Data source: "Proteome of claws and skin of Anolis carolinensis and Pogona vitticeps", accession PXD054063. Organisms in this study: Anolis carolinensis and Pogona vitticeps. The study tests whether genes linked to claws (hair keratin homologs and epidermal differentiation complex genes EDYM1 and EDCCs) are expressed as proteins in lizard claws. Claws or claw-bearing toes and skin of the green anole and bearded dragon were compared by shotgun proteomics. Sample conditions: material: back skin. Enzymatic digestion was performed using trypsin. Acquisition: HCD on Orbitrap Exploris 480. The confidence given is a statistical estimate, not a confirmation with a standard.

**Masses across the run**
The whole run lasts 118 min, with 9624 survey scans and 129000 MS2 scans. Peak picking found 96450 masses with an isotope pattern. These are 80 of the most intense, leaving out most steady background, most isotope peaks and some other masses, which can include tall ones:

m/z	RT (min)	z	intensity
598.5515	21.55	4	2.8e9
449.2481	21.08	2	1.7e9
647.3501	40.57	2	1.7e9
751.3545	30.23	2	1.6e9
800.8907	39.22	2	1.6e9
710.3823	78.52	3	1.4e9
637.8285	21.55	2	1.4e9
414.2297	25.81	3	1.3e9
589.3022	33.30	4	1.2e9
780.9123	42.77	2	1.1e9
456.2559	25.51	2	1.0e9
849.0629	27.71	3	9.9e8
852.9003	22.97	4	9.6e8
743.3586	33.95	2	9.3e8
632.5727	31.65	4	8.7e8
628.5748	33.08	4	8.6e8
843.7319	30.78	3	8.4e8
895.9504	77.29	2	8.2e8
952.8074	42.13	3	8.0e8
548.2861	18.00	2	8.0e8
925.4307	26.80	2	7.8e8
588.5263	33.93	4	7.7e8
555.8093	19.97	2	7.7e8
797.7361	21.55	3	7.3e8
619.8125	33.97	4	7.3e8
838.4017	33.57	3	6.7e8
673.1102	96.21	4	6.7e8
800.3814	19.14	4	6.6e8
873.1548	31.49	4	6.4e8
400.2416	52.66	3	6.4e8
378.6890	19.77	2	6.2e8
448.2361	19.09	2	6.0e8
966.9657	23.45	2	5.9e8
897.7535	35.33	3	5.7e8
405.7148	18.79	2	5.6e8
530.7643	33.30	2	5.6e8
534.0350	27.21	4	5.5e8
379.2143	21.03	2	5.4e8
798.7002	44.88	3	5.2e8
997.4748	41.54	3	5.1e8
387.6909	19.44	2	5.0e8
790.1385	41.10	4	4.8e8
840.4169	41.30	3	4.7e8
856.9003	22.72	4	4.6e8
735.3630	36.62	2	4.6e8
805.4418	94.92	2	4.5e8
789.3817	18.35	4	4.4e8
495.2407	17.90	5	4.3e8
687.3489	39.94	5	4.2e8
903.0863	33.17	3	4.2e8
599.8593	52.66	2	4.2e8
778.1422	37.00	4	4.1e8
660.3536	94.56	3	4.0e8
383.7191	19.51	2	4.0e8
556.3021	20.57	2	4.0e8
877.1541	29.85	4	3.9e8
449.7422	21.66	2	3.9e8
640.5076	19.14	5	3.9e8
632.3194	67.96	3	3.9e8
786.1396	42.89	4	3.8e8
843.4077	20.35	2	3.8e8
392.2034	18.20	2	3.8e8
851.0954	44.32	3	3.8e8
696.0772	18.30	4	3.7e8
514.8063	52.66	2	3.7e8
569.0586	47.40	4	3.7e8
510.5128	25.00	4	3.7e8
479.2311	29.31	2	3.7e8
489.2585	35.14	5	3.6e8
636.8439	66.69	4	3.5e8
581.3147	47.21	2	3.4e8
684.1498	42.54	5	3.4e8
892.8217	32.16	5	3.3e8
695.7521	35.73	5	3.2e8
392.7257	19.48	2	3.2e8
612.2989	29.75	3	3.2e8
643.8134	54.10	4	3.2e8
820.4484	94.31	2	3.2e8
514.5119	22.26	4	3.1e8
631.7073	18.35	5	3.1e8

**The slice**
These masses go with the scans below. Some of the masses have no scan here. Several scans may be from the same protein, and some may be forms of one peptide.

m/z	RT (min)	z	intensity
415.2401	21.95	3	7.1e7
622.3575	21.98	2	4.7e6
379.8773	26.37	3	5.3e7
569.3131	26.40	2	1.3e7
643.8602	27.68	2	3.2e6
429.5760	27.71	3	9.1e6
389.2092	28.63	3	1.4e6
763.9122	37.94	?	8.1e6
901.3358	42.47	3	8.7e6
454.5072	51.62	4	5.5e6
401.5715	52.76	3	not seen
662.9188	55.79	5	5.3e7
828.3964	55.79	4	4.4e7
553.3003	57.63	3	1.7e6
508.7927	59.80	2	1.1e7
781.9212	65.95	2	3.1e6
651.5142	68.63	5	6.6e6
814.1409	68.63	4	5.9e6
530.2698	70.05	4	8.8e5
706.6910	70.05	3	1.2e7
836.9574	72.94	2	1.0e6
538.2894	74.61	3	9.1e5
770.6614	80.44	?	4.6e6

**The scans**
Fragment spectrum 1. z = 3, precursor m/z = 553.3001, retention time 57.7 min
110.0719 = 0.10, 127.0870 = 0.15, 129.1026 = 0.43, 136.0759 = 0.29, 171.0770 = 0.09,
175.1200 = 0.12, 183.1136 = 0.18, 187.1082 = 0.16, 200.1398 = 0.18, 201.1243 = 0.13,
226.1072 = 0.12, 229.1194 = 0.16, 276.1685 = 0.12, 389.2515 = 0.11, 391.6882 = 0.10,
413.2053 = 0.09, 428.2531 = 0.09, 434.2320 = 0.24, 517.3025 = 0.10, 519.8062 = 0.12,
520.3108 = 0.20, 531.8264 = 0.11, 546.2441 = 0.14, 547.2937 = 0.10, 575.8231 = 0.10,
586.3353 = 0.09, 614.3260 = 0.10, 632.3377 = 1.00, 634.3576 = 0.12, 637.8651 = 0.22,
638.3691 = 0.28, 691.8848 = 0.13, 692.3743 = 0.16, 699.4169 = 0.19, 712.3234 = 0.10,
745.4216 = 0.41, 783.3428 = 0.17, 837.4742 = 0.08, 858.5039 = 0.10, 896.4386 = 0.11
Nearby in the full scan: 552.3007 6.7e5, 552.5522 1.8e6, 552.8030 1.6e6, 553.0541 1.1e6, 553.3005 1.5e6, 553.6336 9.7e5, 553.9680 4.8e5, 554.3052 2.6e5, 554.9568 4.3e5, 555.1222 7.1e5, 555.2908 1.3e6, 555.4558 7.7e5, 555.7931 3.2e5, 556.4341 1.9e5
Fragment matches:
* 175.1200 = y1
* 200.1398 = a2
* 201.1243 = int VE-CO
* 229.1194 = int VE
* 276.1685 = y2
* 389.2515 = y3
* 391.6882 = b7-H2O 2+
* 428.2531 = int KDAL
* 517.3025 = y4
* 547.2937 = prec-H2O 3+
* 614.3260 = b5
* 632.3377 = y5
* 712.3234 = b6-NH3
* 745.4216 = y6
* 783.3428 = b7-NH3
* 858.5039 = y7
* 896.4386 = b8-NH3
First choice: QVEEKDALIS[+27.9949]QLTR
Certainty: 0.90
Protein: Myosin-4-like (LOC110075058, A0ABM5FMB9)

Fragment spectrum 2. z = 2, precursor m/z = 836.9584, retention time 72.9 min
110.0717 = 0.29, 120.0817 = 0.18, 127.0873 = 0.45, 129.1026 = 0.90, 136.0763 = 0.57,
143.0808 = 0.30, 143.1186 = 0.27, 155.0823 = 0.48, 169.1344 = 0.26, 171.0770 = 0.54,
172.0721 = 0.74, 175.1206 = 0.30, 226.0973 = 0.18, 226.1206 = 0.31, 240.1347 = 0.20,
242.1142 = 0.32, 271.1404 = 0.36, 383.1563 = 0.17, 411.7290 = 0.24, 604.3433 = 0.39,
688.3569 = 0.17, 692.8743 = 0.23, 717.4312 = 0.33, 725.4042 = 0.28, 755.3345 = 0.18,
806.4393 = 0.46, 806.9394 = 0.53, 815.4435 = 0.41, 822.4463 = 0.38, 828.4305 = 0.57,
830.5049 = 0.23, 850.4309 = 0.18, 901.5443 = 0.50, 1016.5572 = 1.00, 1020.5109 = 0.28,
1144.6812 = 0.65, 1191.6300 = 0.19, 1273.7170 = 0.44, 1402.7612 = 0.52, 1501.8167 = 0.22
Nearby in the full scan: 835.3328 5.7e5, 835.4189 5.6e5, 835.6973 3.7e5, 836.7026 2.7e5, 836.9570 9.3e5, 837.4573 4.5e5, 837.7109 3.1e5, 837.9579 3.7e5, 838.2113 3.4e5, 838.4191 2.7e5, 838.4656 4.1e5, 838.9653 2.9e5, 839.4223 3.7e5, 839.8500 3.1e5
Fragment matches:
* 172.0721 = b1
* 175.1206 = y1
* 271.1404 = b2
* 383.1563 = b3-NH3
* 604.3433 = y5
* 692.8743 = y12-H2O 2+
* 717.4312 = y6
* 755.3345 = b6-NH3
* 828.4305 = prec-NH3 2+
* 830.5049 = y7
* 901.5443 = y8
* 1016.5572 = y9
* 1144.6812 = y10
* 1273.7170 = y11
* 1402.7612 = y12
* 1501.8167 = y13
First choice: [+43.0058]-QVEEKDALISQLTR
Certainty: 0.85
Protein: Myosin-4-like (LOC110075058, A0ABM5FMB9)

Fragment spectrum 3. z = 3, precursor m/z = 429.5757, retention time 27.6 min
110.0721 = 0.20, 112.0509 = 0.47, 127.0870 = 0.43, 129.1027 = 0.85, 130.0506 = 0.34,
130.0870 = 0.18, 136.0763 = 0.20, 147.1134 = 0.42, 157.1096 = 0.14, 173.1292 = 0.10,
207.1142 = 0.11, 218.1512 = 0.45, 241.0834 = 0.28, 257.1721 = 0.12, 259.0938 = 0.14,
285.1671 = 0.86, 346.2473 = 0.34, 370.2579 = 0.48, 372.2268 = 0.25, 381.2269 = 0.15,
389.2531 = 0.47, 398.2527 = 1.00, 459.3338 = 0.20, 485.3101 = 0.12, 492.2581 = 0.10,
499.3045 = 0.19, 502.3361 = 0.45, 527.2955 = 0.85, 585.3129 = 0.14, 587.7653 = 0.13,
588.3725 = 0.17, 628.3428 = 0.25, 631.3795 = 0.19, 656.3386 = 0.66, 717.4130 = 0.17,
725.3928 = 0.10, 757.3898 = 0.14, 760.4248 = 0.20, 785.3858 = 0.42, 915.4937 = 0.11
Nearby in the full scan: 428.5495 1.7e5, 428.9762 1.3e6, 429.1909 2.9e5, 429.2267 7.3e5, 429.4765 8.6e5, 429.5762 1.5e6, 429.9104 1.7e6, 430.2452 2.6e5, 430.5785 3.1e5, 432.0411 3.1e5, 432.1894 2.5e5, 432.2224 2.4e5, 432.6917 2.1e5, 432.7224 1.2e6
Fragment matches:
* 129.1027 = y1-H2O
* 130.0870 = y1-NH3
* 147.1134 = y1
* 218.1512 = y2
* 241.0834 = int EE-H2O
* 257.1721 = a2
* 259.0938 = int EE
* 285.1671 = b2
* 370.2579 = a3
* 372.2268 = y3-NH3
* 381.2269 = b3-NH3
* 389.2531 = y3
* 398.2527 = b3
* 485.3101 = y4-NH3
* 499.3045 = a4
* 502.3361 = y4
* 527.2955 = b4
* 628.3428 = a5
* 631.3795 = y5
* 656.3386 = b5
* 757.3898 = a6
* 760.4248 = y6
* 785.3858 = b6
First choice: RQLEEEIK[+43.0058]AK
Certainty: 0.90
Protein: Myosin-4-like (LOC110075058, A0ABM5FMB9)

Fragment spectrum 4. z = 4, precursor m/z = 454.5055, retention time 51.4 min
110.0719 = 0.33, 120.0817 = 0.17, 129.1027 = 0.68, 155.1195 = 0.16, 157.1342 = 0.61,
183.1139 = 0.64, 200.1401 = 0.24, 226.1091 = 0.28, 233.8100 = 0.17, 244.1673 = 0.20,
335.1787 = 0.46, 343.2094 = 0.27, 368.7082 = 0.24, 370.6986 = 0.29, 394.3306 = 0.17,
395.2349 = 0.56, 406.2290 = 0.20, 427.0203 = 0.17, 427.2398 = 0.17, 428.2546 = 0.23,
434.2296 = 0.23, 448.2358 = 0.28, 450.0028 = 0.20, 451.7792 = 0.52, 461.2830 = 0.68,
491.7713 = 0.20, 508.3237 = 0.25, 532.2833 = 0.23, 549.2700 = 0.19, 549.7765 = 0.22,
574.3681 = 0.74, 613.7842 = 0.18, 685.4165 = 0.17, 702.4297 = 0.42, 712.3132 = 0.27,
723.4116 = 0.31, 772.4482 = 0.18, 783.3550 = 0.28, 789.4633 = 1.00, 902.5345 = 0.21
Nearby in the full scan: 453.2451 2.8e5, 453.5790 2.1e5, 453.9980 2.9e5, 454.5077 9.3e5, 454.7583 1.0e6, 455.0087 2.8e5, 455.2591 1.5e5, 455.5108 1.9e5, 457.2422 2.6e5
Fragment matches:
* 129.1027 = y1-H2O
* 200.1401 = a2
* 343.2094 = y3-NH3
* 395.2349 = y7 2+
* 428.2546 = int KDAL
* 448.2358 = b8-H2O 2+
* 450.0028 = prec-H2O 4+
* 451.7792 = y8 2+
* 461.2830 = y4
* 508.3237 = y9 2+
* 574.3681 = y5
* 685.4165 = y6-NH3
* 702.4297 = y6
* 712.3132 = b6-NH3
* 772.4482 = y7-NH3
* 783.3550 = b7-NH3
* 789.4633 = y7
* 902.5345 = y8
First choice: QVEEKDALISQLTRGK
Certainty: 0.90
Protein: Myosin-4-like (LOC110075058, A0ABM5FMB9)

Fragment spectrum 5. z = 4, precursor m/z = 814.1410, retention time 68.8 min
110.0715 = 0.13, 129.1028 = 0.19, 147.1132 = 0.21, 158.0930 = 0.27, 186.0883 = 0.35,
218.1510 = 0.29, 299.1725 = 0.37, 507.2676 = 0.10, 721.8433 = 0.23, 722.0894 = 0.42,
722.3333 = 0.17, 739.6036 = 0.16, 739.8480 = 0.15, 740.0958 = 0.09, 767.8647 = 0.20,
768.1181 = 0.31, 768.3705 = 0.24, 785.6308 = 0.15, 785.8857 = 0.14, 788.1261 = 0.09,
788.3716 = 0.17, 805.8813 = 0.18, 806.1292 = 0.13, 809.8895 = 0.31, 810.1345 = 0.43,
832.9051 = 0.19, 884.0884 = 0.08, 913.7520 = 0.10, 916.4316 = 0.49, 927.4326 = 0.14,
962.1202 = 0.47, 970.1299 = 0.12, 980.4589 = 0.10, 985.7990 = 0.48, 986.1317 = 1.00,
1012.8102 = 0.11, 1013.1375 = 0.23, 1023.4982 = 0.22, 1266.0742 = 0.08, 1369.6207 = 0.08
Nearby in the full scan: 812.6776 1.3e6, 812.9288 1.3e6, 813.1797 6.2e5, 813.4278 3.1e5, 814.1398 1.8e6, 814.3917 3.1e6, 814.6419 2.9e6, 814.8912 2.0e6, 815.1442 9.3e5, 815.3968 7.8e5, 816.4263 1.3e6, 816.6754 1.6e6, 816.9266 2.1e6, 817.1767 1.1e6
Fragment matches:
* 110.0715 = immonium H
* 129.1028 = y1-H2O
* 147.1132 = y1
* 158.0930 = a2
* 186.0883 = b2
* 218.1510 = y2
* 299.1725 = b3
* 507.2676 = b5
* 739.6036 = y25 4+
* 739.8480 = y25 4+ 13C
* 740.0958 = y25 4+ 13C2
* 767.8647 = y12-NH3 2+
* 768.3705 = y12-NH3 2+ 13C
* 785.6308 = y27 4+
* 785.8857 = y27 4+ 13C
* 809.8895 = prec-NH3 4+
* 810.1345 = prec-NH3 4+ 13C
* 832.9051 = y13 2+
* 884.0884 = b23 3+
* 916.4316 = y23 3+
* 962.1202 = y24 3+
* 985.7990 = y25 3+
* 986.1317 = y25 3+ 13C
* 1012.8102 = b26 3+
* 1013.1375 = b26 3+ 13C
* 1023.4982 = y26 3+
First choice: NALAHGLQSARHDCDLLREQYEEEQEAK
Certainty: 0.90
Protein: Myosin-4-like (LOC110075058, A0ABM5FMB9)

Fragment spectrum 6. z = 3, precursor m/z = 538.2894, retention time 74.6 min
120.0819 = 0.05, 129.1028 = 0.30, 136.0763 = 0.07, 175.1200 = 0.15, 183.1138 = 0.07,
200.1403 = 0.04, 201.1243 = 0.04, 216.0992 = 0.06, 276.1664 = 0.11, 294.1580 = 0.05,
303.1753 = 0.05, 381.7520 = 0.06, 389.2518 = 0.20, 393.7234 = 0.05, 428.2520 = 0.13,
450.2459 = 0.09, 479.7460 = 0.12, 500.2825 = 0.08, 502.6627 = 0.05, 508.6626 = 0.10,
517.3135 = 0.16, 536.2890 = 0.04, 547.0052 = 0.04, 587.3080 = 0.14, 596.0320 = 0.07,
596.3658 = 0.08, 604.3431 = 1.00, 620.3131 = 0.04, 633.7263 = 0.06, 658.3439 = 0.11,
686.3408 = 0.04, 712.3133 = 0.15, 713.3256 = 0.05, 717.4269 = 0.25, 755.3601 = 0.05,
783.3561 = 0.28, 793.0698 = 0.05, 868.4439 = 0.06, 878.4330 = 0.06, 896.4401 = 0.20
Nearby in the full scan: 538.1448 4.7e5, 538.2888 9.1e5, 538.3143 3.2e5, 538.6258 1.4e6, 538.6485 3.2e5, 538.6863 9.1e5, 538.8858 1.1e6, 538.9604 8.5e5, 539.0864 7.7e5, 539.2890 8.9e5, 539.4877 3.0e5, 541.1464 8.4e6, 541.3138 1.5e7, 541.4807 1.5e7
Relative to scan 1, the neutral mass is about 45.03 Da lighter. The peaks in common include that scan's y1, y2, y3 and y4.
Fragment matches:
* 175.1200 = y1
* 183.1138 = a2
* 201.1243 = int IS
* 216.0992 = int SQ
* 276.1664 = y2
* 294.1580 = y5-NH3 2+
* 389.2518 = y3
* 428.2520 = int KDAL
* 500.2825 = y4-NH3
* 517.3135 = y4
* 587.3080 = y5-NH3
* 604.3431 = y5
* 712.3133 = b6
* 717.4269 = y6
* 755.3601 = a7
* 783.3561 = b7
* 868.4439 = a8
* 878.4330 = b8-H2O
* 896.4401 = b8
First choice: [-17.0265]-QVEEKDALISQLTR
Certainty: 0.99
Protein: Myosin-4-like (LOC110075058, A0ABM5FMB9)

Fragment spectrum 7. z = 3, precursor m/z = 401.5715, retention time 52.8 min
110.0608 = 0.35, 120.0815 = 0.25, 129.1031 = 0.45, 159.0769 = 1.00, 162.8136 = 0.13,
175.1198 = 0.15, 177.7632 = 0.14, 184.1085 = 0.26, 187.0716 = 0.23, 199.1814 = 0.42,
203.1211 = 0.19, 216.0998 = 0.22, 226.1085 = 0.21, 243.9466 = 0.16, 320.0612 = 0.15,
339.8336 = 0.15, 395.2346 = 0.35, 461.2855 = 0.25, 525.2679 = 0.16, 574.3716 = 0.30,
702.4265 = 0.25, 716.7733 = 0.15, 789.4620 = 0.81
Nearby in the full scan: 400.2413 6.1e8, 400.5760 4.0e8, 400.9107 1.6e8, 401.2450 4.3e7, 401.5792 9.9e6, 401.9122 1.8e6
Fragment matches:
* 129.1031 = y1-H2O
* 159.0769 = a2
* 187.0716 = b2
* 216.0998 = int SQ
* 395.2346 = y7 2+
* 461.2855 = y4
* 574.3716 = y5
* 702.4265 = y6
* 789.4620 = y7
First choice: DALISQLTRGK at M+1
Certainty: 0.90
Could also be: EALVSQLTRGK at M+1 (prob. 0.05)
Protein: Myosin-4-like (LOC110075058, A0ABM5FMB9)

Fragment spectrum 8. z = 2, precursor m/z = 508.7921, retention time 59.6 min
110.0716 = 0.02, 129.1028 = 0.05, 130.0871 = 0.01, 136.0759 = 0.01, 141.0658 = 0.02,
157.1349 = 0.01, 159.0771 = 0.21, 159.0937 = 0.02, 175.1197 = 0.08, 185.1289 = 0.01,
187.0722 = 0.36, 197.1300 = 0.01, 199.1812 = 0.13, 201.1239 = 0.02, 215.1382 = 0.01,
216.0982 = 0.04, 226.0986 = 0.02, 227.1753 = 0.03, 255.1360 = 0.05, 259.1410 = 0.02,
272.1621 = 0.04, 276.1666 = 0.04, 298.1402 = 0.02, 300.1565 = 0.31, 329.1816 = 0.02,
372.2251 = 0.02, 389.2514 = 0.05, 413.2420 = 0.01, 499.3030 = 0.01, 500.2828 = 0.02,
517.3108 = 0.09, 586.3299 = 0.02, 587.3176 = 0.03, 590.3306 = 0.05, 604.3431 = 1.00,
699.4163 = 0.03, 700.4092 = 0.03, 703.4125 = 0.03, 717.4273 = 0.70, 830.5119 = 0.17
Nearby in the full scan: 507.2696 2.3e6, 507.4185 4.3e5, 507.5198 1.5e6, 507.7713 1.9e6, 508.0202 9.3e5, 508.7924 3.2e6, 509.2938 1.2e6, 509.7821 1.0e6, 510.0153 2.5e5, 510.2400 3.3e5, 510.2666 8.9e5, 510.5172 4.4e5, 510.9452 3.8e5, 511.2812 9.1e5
Against scan 6, the neutral mass is about 596.28 Da lighter. Shared peaks include scan 6's y1, y2, y3, y4, y5 and y6. Moved by the same mass: scan 6's b8 to 300.1565 (b3 here).
Fragment matches:
* 157.1349 = int AL-CO
* 159.0771 = a2
* 175.1197 = y1
* 185.1289 = int AL
* 187.0722 = b2
* 197.1300 = int LT-H2O
* 199.1812 = int LI-CO
* 201.1239 = int IS
* 215.1382 = int LT
* 216.0982 = int SQ
* 227.1753 = int LI
* 259.1410 = y2-NH3
* 272.1621 = a3
* 276.1666 = y2
* 300.1565 = b3
* 329.1816 = int ISQ
* 372.2251 = y3-NH3
* 389.2514 = y3
* 413.2420 = b4
* 499.3030 = y4-H2O
* 500.2828 = prec-NH3 2+
* 517.3108 = y4
* 586.3299 = y5-H2O
* 587.3176 = y5-NH3
* 604.3431 = y5
* 699.4163 = y6-H2O
* 717.4273 = y6
* 830.5119 = y7
First choice: DALISQLTR
Certainty: 0.99
Protein: Myosin-4-like (LOC110075058, A0ABM5FMB9)

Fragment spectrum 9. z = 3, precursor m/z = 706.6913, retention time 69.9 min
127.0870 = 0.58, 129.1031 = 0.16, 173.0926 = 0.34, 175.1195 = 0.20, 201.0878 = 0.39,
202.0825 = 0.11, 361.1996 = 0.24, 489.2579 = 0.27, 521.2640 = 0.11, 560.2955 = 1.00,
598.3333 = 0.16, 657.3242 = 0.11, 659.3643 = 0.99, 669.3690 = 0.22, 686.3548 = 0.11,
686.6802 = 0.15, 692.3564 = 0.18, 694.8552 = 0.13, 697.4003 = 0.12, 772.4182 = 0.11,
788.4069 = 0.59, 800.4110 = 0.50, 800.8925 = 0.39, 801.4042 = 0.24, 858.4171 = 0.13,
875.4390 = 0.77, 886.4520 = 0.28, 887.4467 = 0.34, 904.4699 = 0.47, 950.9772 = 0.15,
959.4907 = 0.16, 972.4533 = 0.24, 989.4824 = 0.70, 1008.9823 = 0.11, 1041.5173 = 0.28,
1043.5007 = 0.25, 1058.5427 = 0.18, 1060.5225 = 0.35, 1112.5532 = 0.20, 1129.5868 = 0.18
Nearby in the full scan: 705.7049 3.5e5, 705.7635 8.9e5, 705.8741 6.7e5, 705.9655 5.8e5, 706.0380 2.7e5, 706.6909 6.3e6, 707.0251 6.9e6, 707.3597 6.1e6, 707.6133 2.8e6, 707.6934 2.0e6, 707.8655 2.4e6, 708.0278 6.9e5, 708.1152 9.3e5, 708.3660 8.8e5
Fragment matches:
* 173.0926 = a2
* 175.1195 = y1
* 201.0878 = b2
* 202.0825 = int NS
* 361.1996 = y2
* 489.2579 = y3
* 521.2640 = b9-NH3 2+
* 560.2955 = y4
* 598.3333 = b5
* 657.3242 = b12-NH3 2+
* 659.3643 = y5
* 669.3690 = b6
* 772.4182 = a7
* 788.4069 = y6
* 800.4110 = b7
* 858.4171 = y7-NH3
* 875.4390 = y7
* 887.4467 = b8
* 950.9772 = y16-NH3 2+
* 959.4907 = y16 2+
* 972.4533 = y8-NH3
* 989.4824 = y8
* 1041.5173 = b9-NH3
* 1043.5007 = y9-NH3
* 1058.5427 = b9
* 1060.5225 = y9
* 1112.5532 = b10-NH3
* 1129.5868 = b10
First choice: AELQRAMSK[+43.0058]ANSEVAQWR
Certainty: 0.90
Protein: Myosin-4-like (LOC110075058, A0ABM5FMB9)

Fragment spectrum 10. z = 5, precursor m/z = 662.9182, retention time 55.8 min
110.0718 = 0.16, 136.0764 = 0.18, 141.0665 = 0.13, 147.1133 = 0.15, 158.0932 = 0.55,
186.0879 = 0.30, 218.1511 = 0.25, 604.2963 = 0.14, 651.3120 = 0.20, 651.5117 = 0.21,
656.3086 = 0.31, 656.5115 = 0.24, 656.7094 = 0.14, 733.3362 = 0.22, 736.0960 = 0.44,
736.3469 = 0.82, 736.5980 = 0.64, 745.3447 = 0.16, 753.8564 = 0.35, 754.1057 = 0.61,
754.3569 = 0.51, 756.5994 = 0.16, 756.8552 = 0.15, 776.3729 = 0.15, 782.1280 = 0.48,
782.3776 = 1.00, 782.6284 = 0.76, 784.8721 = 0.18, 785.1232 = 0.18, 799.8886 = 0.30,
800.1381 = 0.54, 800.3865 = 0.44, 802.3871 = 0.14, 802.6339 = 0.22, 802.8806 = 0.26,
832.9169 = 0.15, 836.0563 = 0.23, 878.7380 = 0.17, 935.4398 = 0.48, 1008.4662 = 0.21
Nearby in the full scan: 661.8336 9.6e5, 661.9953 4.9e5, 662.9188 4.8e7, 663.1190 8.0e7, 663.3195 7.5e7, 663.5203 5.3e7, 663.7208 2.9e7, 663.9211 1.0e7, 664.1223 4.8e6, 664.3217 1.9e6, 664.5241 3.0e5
Compared with scan 5, this peptide measures about 57.02 Da heavier. Recurring here: scan 5's b2, y1, y2 and y13 2+. Moved by the same mass, divided by the ion's charge: scan 5's y23 3+ to 935.4398.
Fragment matches:
* 110.0718 = immonium H
* 136.0764 = immonium Y
* 147.1133 = y1
* 158.0932 = a2
* 186.0879 = b2
* 218.1511 = y2
* 604.2963 = y5
* 733.3362 = y6
* 776.3729 = y12 2+
* 832.9169 = y13 2+
* 836.0563 = y20 3+
* 878.7380 = y21 3+
* 935.4398 = y23 3+
First choice: NALAHGLQSARHDC[+57.0215]DLLREQYEEEQEAK
Certainty: 0.90
Protein: Myosin-4-like (LOC110075058, A0ABM5FMB9)

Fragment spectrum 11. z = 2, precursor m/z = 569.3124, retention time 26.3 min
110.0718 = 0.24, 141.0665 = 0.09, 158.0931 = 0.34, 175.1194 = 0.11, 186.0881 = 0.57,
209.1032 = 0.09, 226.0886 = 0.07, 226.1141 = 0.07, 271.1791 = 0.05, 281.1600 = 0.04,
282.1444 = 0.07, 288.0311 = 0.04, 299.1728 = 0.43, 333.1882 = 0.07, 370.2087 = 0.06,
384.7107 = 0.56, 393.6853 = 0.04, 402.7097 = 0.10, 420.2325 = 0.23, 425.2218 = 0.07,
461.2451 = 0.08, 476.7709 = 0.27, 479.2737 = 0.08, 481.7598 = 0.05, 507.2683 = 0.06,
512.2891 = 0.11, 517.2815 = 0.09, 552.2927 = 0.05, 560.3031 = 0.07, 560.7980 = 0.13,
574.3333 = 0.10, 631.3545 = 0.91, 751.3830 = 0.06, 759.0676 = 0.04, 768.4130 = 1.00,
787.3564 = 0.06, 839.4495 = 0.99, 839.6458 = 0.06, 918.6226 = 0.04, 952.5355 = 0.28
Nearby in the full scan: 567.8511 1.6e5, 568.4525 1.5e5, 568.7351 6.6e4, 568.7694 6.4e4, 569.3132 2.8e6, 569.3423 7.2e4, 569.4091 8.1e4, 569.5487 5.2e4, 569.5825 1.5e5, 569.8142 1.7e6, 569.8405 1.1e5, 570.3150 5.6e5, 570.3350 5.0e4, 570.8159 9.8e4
Compared with scan 5, the neutral mass is about 2115.92 Da lighter. Shared peaks include that scan's b2, b3 and b5.
Fragment matches:
* 110.0718 = immonium H
* 158.0931 = a2
* 175.1194 = y1
* 186.0881 = b2
* 209.1032 = int AH
* 271.1791 = a3
* 281.1600 = b3-H2O
* 282.1444 = b3-NH3
* 299.1728 = b3
* 333.1882 = y3
* 370.2087 = b4
* 384.7107 = y7 2+
* 420.2325 = y8 2+
* 461.2451 = y4
* 476.7709 = y9 2+
* 479.2737 = a5
* 507.2683 = b5
* 512.2891 = y10 2+
* 560.3031 = prec-H2O 2+
* 560.7980 = prec-NH3 2+
* 574.3333 = y5
* 631.3545 = y6
* 751.3830 = y7-NH3
* 768.4130 = y7
* 839.4495 = y8
* 952.5355 = y9
First choice: NALAHGLQSAR
Certainty: 0.99
Protein: Myosin-4-like (LOC110075058, A0ABM5FMB9)

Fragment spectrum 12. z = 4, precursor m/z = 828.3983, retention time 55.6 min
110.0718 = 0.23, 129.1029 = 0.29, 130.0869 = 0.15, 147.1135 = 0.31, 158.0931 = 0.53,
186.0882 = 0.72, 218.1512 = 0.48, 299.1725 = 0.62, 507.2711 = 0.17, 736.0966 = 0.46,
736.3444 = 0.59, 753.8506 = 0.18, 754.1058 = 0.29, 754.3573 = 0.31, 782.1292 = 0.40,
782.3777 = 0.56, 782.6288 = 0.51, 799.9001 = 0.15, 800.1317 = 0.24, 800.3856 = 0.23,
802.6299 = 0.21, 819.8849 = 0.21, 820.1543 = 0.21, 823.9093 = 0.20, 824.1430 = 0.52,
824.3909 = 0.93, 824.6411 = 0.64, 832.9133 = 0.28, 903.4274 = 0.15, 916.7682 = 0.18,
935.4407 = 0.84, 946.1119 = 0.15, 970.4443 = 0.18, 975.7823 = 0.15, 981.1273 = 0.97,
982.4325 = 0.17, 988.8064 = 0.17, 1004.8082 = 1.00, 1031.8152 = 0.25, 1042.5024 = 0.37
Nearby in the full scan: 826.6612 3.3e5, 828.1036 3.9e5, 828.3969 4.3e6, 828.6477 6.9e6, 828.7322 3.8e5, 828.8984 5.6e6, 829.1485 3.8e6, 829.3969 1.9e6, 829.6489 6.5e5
The same neutral mass as scan 10, in a different charge state and at about the same time. Shared peaks include scan 10's b2, y1, y2, y13 2+ and y23 3+.
Fragment matches:
* 110.0718 = immonium H
* 129.1029 = y1-H2O
* 130.0869 = y1-NH3
* 147.1135 = y1
* 158.0931 = a2
* 186.0882 = b2
* 218.1512 = y2
* 299.1725 = b3
* 507.2711 = b5
* 782.1292 = y26 4+
* 782.3777 = y26 4+ 13C
* 782.6288 = y26 4+ 13C2
* 823.9093 = y13-H2O 2+
* 824.1430 = prec-NH3 4+
* 824.3909 = prec-NH3 4+ 13C
* 824.6411 = prec-NH3 4+ 13C2
* 832.9133 = y13 2+
* 935.4407 = y23 3+
* 946.1119 = b24 3+
* 970.4443 = y15 2+
* 981.1273 = y24 3+
* 988.8064 = b25 3+
* 1004.8082 = y25 3+
* 1031.8152 = b26 3+
* 1042.5024 = y26 3+
First choice: NALAHGLQSARHDC[+57.0215]DLLREQYEEEQEAK
Certainty: 0.90
Protein: Myosin-4-like (LOC110075058, A0ABM5FMB9)

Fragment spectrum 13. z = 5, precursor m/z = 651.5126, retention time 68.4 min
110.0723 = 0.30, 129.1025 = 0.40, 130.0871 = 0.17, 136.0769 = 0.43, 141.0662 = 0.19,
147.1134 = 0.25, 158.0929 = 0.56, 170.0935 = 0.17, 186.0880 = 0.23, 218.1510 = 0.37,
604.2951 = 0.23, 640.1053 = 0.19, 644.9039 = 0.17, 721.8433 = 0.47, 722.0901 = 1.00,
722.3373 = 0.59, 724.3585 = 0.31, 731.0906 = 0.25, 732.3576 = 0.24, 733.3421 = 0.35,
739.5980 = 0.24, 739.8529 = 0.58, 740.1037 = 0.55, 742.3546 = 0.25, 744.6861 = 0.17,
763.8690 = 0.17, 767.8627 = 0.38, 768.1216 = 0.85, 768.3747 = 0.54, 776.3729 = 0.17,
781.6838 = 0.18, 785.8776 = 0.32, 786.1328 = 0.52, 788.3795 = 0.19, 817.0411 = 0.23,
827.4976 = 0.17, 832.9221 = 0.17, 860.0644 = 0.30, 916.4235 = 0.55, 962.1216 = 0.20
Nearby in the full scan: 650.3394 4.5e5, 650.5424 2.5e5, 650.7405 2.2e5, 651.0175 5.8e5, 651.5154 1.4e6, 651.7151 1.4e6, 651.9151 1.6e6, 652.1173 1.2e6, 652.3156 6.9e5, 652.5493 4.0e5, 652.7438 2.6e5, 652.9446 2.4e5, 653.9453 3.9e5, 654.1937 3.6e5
The same neutral mass as scan 5, at another charge and at about the same time. Shared peaks include that scan's b2, y1, y2, y13 2+, y23 3+ and y24 3+.
Fragment matches:
* 110.0723 = immonium H
* 129.1025 = y1-H2O
* 130.0871 = y1-NH3
* 136.0769 = immonium Y
* 147.1134 = y1
* 158.0929 = a2
* 186.0880 = b2
* 218.1510 = y2
* 604.2951 = y5
* 733.3421 = y6
* 767.8627 = y12-NH3 2+
* 776.3729 = y12 2+
* 817.0411 = y20 3+
* 832.9221 = y13 2+
* 916.4235 = y23 3+
* 962.1216 = y24 3+
First choice: NALAHGLQSARHDCDLLREQYEEEQEAK
Certainty: 0.90
Protein: Myosin-4-like (LOC110075058, A0ABM5FMB9)

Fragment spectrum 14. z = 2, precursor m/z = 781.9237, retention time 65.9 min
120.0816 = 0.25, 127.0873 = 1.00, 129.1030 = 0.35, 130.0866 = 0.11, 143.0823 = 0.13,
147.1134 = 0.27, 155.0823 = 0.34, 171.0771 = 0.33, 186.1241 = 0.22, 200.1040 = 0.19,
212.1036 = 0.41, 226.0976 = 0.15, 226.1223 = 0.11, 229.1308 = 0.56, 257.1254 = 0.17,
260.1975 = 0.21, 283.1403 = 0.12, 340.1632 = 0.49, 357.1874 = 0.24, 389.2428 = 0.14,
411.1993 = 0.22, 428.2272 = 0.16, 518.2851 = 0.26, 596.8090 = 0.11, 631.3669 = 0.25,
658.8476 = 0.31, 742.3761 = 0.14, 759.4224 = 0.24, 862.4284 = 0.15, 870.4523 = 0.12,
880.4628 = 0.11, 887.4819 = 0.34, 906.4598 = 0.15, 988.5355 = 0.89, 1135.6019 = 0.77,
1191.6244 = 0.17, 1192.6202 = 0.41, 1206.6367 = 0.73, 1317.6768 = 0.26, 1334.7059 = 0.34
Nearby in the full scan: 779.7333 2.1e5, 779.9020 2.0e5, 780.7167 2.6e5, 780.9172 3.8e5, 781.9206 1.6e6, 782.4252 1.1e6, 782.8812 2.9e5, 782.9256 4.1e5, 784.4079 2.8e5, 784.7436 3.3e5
Fragment matches:
* 120.0816 = immonium F
* 129.1030 = y1-H2O
* 130.0866 = y1-NH3
* 147.1134 = y1
* 200.1040 = int QA
* 212.1036 = b2-NH3
* 229.1308 = b2
* 257.1254 = int QQ
* 260.1975 = y2
* 340.1632 = b3-NH3
* 357.1874 = b3
* 389.2428 = y3
* 411.1993 = b4-NH3
* 428.2272 = b4
* 518.2851 = y4
* 631.3669 = y5
* 658.8476 = y11-H2O 2+
* 759.4224 = y6
* 870.4523 = y7-NH3
* 887.4819 = y7
* 988.5355 = y8
* 1135.6019 = y9
* 1206.6367 = y10
* 1317.6768 = y11-NH3
* 1334.7059 = y11
First choice: GK[+43.0058]QAFTQQIEELK
Certainty: 0.90
Protein: Myosin-4-like (LOC110075058, A0ABM5FMB9)

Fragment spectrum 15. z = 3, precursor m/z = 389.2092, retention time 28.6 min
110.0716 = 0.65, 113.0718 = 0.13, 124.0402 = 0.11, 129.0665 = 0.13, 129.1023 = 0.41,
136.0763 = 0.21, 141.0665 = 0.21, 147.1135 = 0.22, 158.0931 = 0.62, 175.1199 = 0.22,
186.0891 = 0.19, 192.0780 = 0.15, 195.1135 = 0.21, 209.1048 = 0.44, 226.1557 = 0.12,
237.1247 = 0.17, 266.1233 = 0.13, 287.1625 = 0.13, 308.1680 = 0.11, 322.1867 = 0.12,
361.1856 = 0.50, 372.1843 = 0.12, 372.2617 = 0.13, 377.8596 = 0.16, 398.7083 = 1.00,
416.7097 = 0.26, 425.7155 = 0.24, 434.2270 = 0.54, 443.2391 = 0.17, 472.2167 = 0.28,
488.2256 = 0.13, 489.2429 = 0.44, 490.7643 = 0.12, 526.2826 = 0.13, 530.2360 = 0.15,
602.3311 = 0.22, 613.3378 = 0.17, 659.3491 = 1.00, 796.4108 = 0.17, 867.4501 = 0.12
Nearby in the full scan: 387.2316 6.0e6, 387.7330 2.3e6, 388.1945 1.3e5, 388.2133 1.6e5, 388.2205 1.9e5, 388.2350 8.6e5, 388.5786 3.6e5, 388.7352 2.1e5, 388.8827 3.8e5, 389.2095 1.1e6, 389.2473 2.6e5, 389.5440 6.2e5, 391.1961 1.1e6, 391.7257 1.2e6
Relative to scan 11, this peptide measures about 28.00 Da heavier. The peaks in common include scan 11's b2 and y1. Moved by the same mass: that scan's y3 to 361.1856, y4 to 489.2429, y5 to 602.3311, y6 to 659.3491, y7 to 796.4108.
Fragment matches:
* 110.0716 = immonium H
* 158.0931 = a2
* 175.1199 = y1
* 186.0891 = b2
* 209.1048 = int AH
* 322.1867 = int LAH
* 361.1856 = y3
* 398.7083 = y7 2+
* 425.7155 = y8-NH3 2+
* 434.2270 = y8 2+
* 472.2167 = y4-NH3
* 489.2429 = y4
* 490.7643 = y9 2+
* 526.2826 = y10 2+
* 602.3311 = y5
* 659.3491 = y6
* 796.4108 = y7
* 867.4501 = y8
First choice: NALAHGLQS[+27.9949]AR
Certainty: 0.90
Protein: Myosin-4-like (LOC110075058, A0ABM5FMB9)

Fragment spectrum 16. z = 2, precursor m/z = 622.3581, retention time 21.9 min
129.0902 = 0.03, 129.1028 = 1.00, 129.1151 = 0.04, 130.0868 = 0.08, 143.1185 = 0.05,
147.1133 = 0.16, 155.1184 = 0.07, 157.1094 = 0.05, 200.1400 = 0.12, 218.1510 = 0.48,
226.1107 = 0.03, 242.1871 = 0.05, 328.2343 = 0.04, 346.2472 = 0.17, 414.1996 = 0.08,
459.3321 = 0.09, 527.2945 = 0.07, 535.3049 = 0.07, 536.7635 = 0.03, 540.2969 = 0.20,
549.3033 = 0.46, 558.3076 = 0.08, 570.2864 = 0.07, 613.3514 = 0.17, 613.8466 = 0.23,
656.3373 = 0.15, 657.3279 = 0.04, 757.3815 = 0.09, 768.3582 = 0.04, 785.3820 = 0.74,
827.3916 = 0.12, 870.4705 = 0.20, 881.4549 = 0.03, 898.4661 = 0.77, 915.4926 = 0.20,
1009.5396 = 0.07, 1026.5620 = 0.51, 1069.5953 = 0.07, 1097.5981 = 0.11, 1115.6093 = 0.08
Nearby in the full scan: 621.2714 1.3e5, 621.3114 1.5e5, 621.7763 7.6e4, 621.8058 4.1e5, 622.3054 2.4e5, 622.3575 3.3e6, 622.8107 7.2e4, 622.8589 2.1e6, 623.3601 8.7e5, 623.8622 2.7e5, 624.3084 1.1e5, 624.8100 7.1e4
Against scan 3, this peptide measures about 43.00 Da lighter. The peaks in common include that scan's b4, b5, b6, y1 and y2. Shifted by that mass: scan 3's y3 to 346.2472, y4 to 459.3321.
Fragment matches:
* 129.1028 = y1-H2O
* 129.1151 = a1
* 130.0868 = y1-NH3
* 147.1133 = y1
* 200.1400 = y2-H2O
* 218.1510 = y2
* 242.1871 = int IK
* 328.2343 = y3-H2O
* 346.2472 = y3
* 459.3321 = y4
* 527.2945 = b4
* 535.3049 = y9-H2O 2+
* 540.2969 = b9-H2O 2+
* 549.3033 = b9 2+
* 613.3514 = prec-H2O 2+
* 613.8466 = prec-NH3 2+
* 656.3373 = b5
* 757.3815 = a6
* 768.3582 = b6-NH3
* 785.3820 = b6
* 870.4705 = a7
* 898.4661 = b7
* 1009.5396 = b8-NH3
* 1026.5620 = b8
* 1069.5953 = y9-H2O
* 1097.5981 = b9
First choice: RQLEEEIKAK
Certainty: 0.99
Protein: Myosin-4-like (LOC110075058, A0ABM5FMB9)

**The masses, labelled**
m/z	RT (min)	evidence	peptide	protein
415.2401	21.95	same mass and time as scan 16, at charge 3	RQLEEEIKAK	Myosin-4-like (A0ABM5FMB9)
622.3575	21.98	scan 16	RQLEEEIKAK	Myosin-4-like (A0ABM5FMB9)
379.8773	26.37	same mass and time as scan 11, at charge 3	NALAHGLQSAR	Myosin-4-like (A0ABM5FMB9)
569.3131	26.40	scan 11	NALAHGLQSAR	Myosin-4-like (A0ABM5FMB9)
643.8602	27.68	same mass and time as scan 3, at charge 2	RQLEEEIK[+43.0058]AK	Myosin-4-like (A0ABM5FMB9)
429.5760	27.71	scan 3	RQLEEEIK[+43.0058]AK	Myosin-4-like (A0ABM5FMB9)
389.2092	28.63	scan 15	NALAHGLQS[+27.9949]AR	Myosin-4-like (A0ABM5FMB9)
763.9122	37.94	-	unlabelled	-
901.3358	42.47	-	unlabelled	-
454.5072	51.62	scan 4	QVEEKDALISQLTRGK	Myosin-4-like (A0ABM5FMB9)
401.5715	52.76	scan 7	DALISQLTRGK at M+1	Myosin-4-like (A0ABM5FMB9)
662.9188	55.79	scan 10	NALAHGLQSARHDC[+57.0215]DLLREQYEEEQEAK	Myosin-4-like (A0ABM5FMB9)
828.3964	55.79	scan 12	NALAHGLQSARHDC[+57.0215]DLLREQYEEEQEAK	Myosin-4-like (A0ABM5FMB9)
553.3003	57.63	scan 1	QVEEKDALIS[+27.9949]QLTR	Myosin-4-like (A0ABM5FMB9)
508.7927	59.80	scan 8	DALISQLTR	Myosin-4-like (A0ABM5FMB9)
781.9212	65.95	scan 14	GK[+43.0058]QAFTQQIEELK	Myosin-4-like (A0ABM5FMB9)
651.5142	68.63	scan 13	NALAHGLQSARHDCDLLREQYEEEQEAK	Myosin-4-like (A0ABM5FMB9)
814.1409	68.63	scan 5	NALAHGLQSARHDCDLLREQYEEEQEAK	Myosin-4-like (A0ABM5FMB9)
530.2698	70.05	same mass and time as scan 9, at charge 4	AELQRAMSK[+43.0058]ANSEVAQWR	Myosin-4-like (A0ABM5FMB9)
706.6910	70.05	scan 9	AELQRAMSK[+43.0058]ANSEVAQWR	Myosin-4-like (A0ABM5FMB9)
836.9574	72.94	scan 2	[+43.0058]-QVEEKDALISQLTR	Myosin-4-like (A0ABM5FMB9)
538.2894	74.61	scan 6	[-17.0265]-QVEEKDALISQLTR	Myosin-4-like (A0ABM5FMB9)
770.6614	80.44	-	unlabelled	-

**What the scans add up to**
- Scans 1, 2, 3, 4, 5, 6, 7, 8, 9, 10, 11, 12, 13, 14, 15 and 16: 9 peptides of Myosin-4-like (LOC110075058, A0ABM5FMB9). These scans cover residues 1291-1373 of its 1936 residues.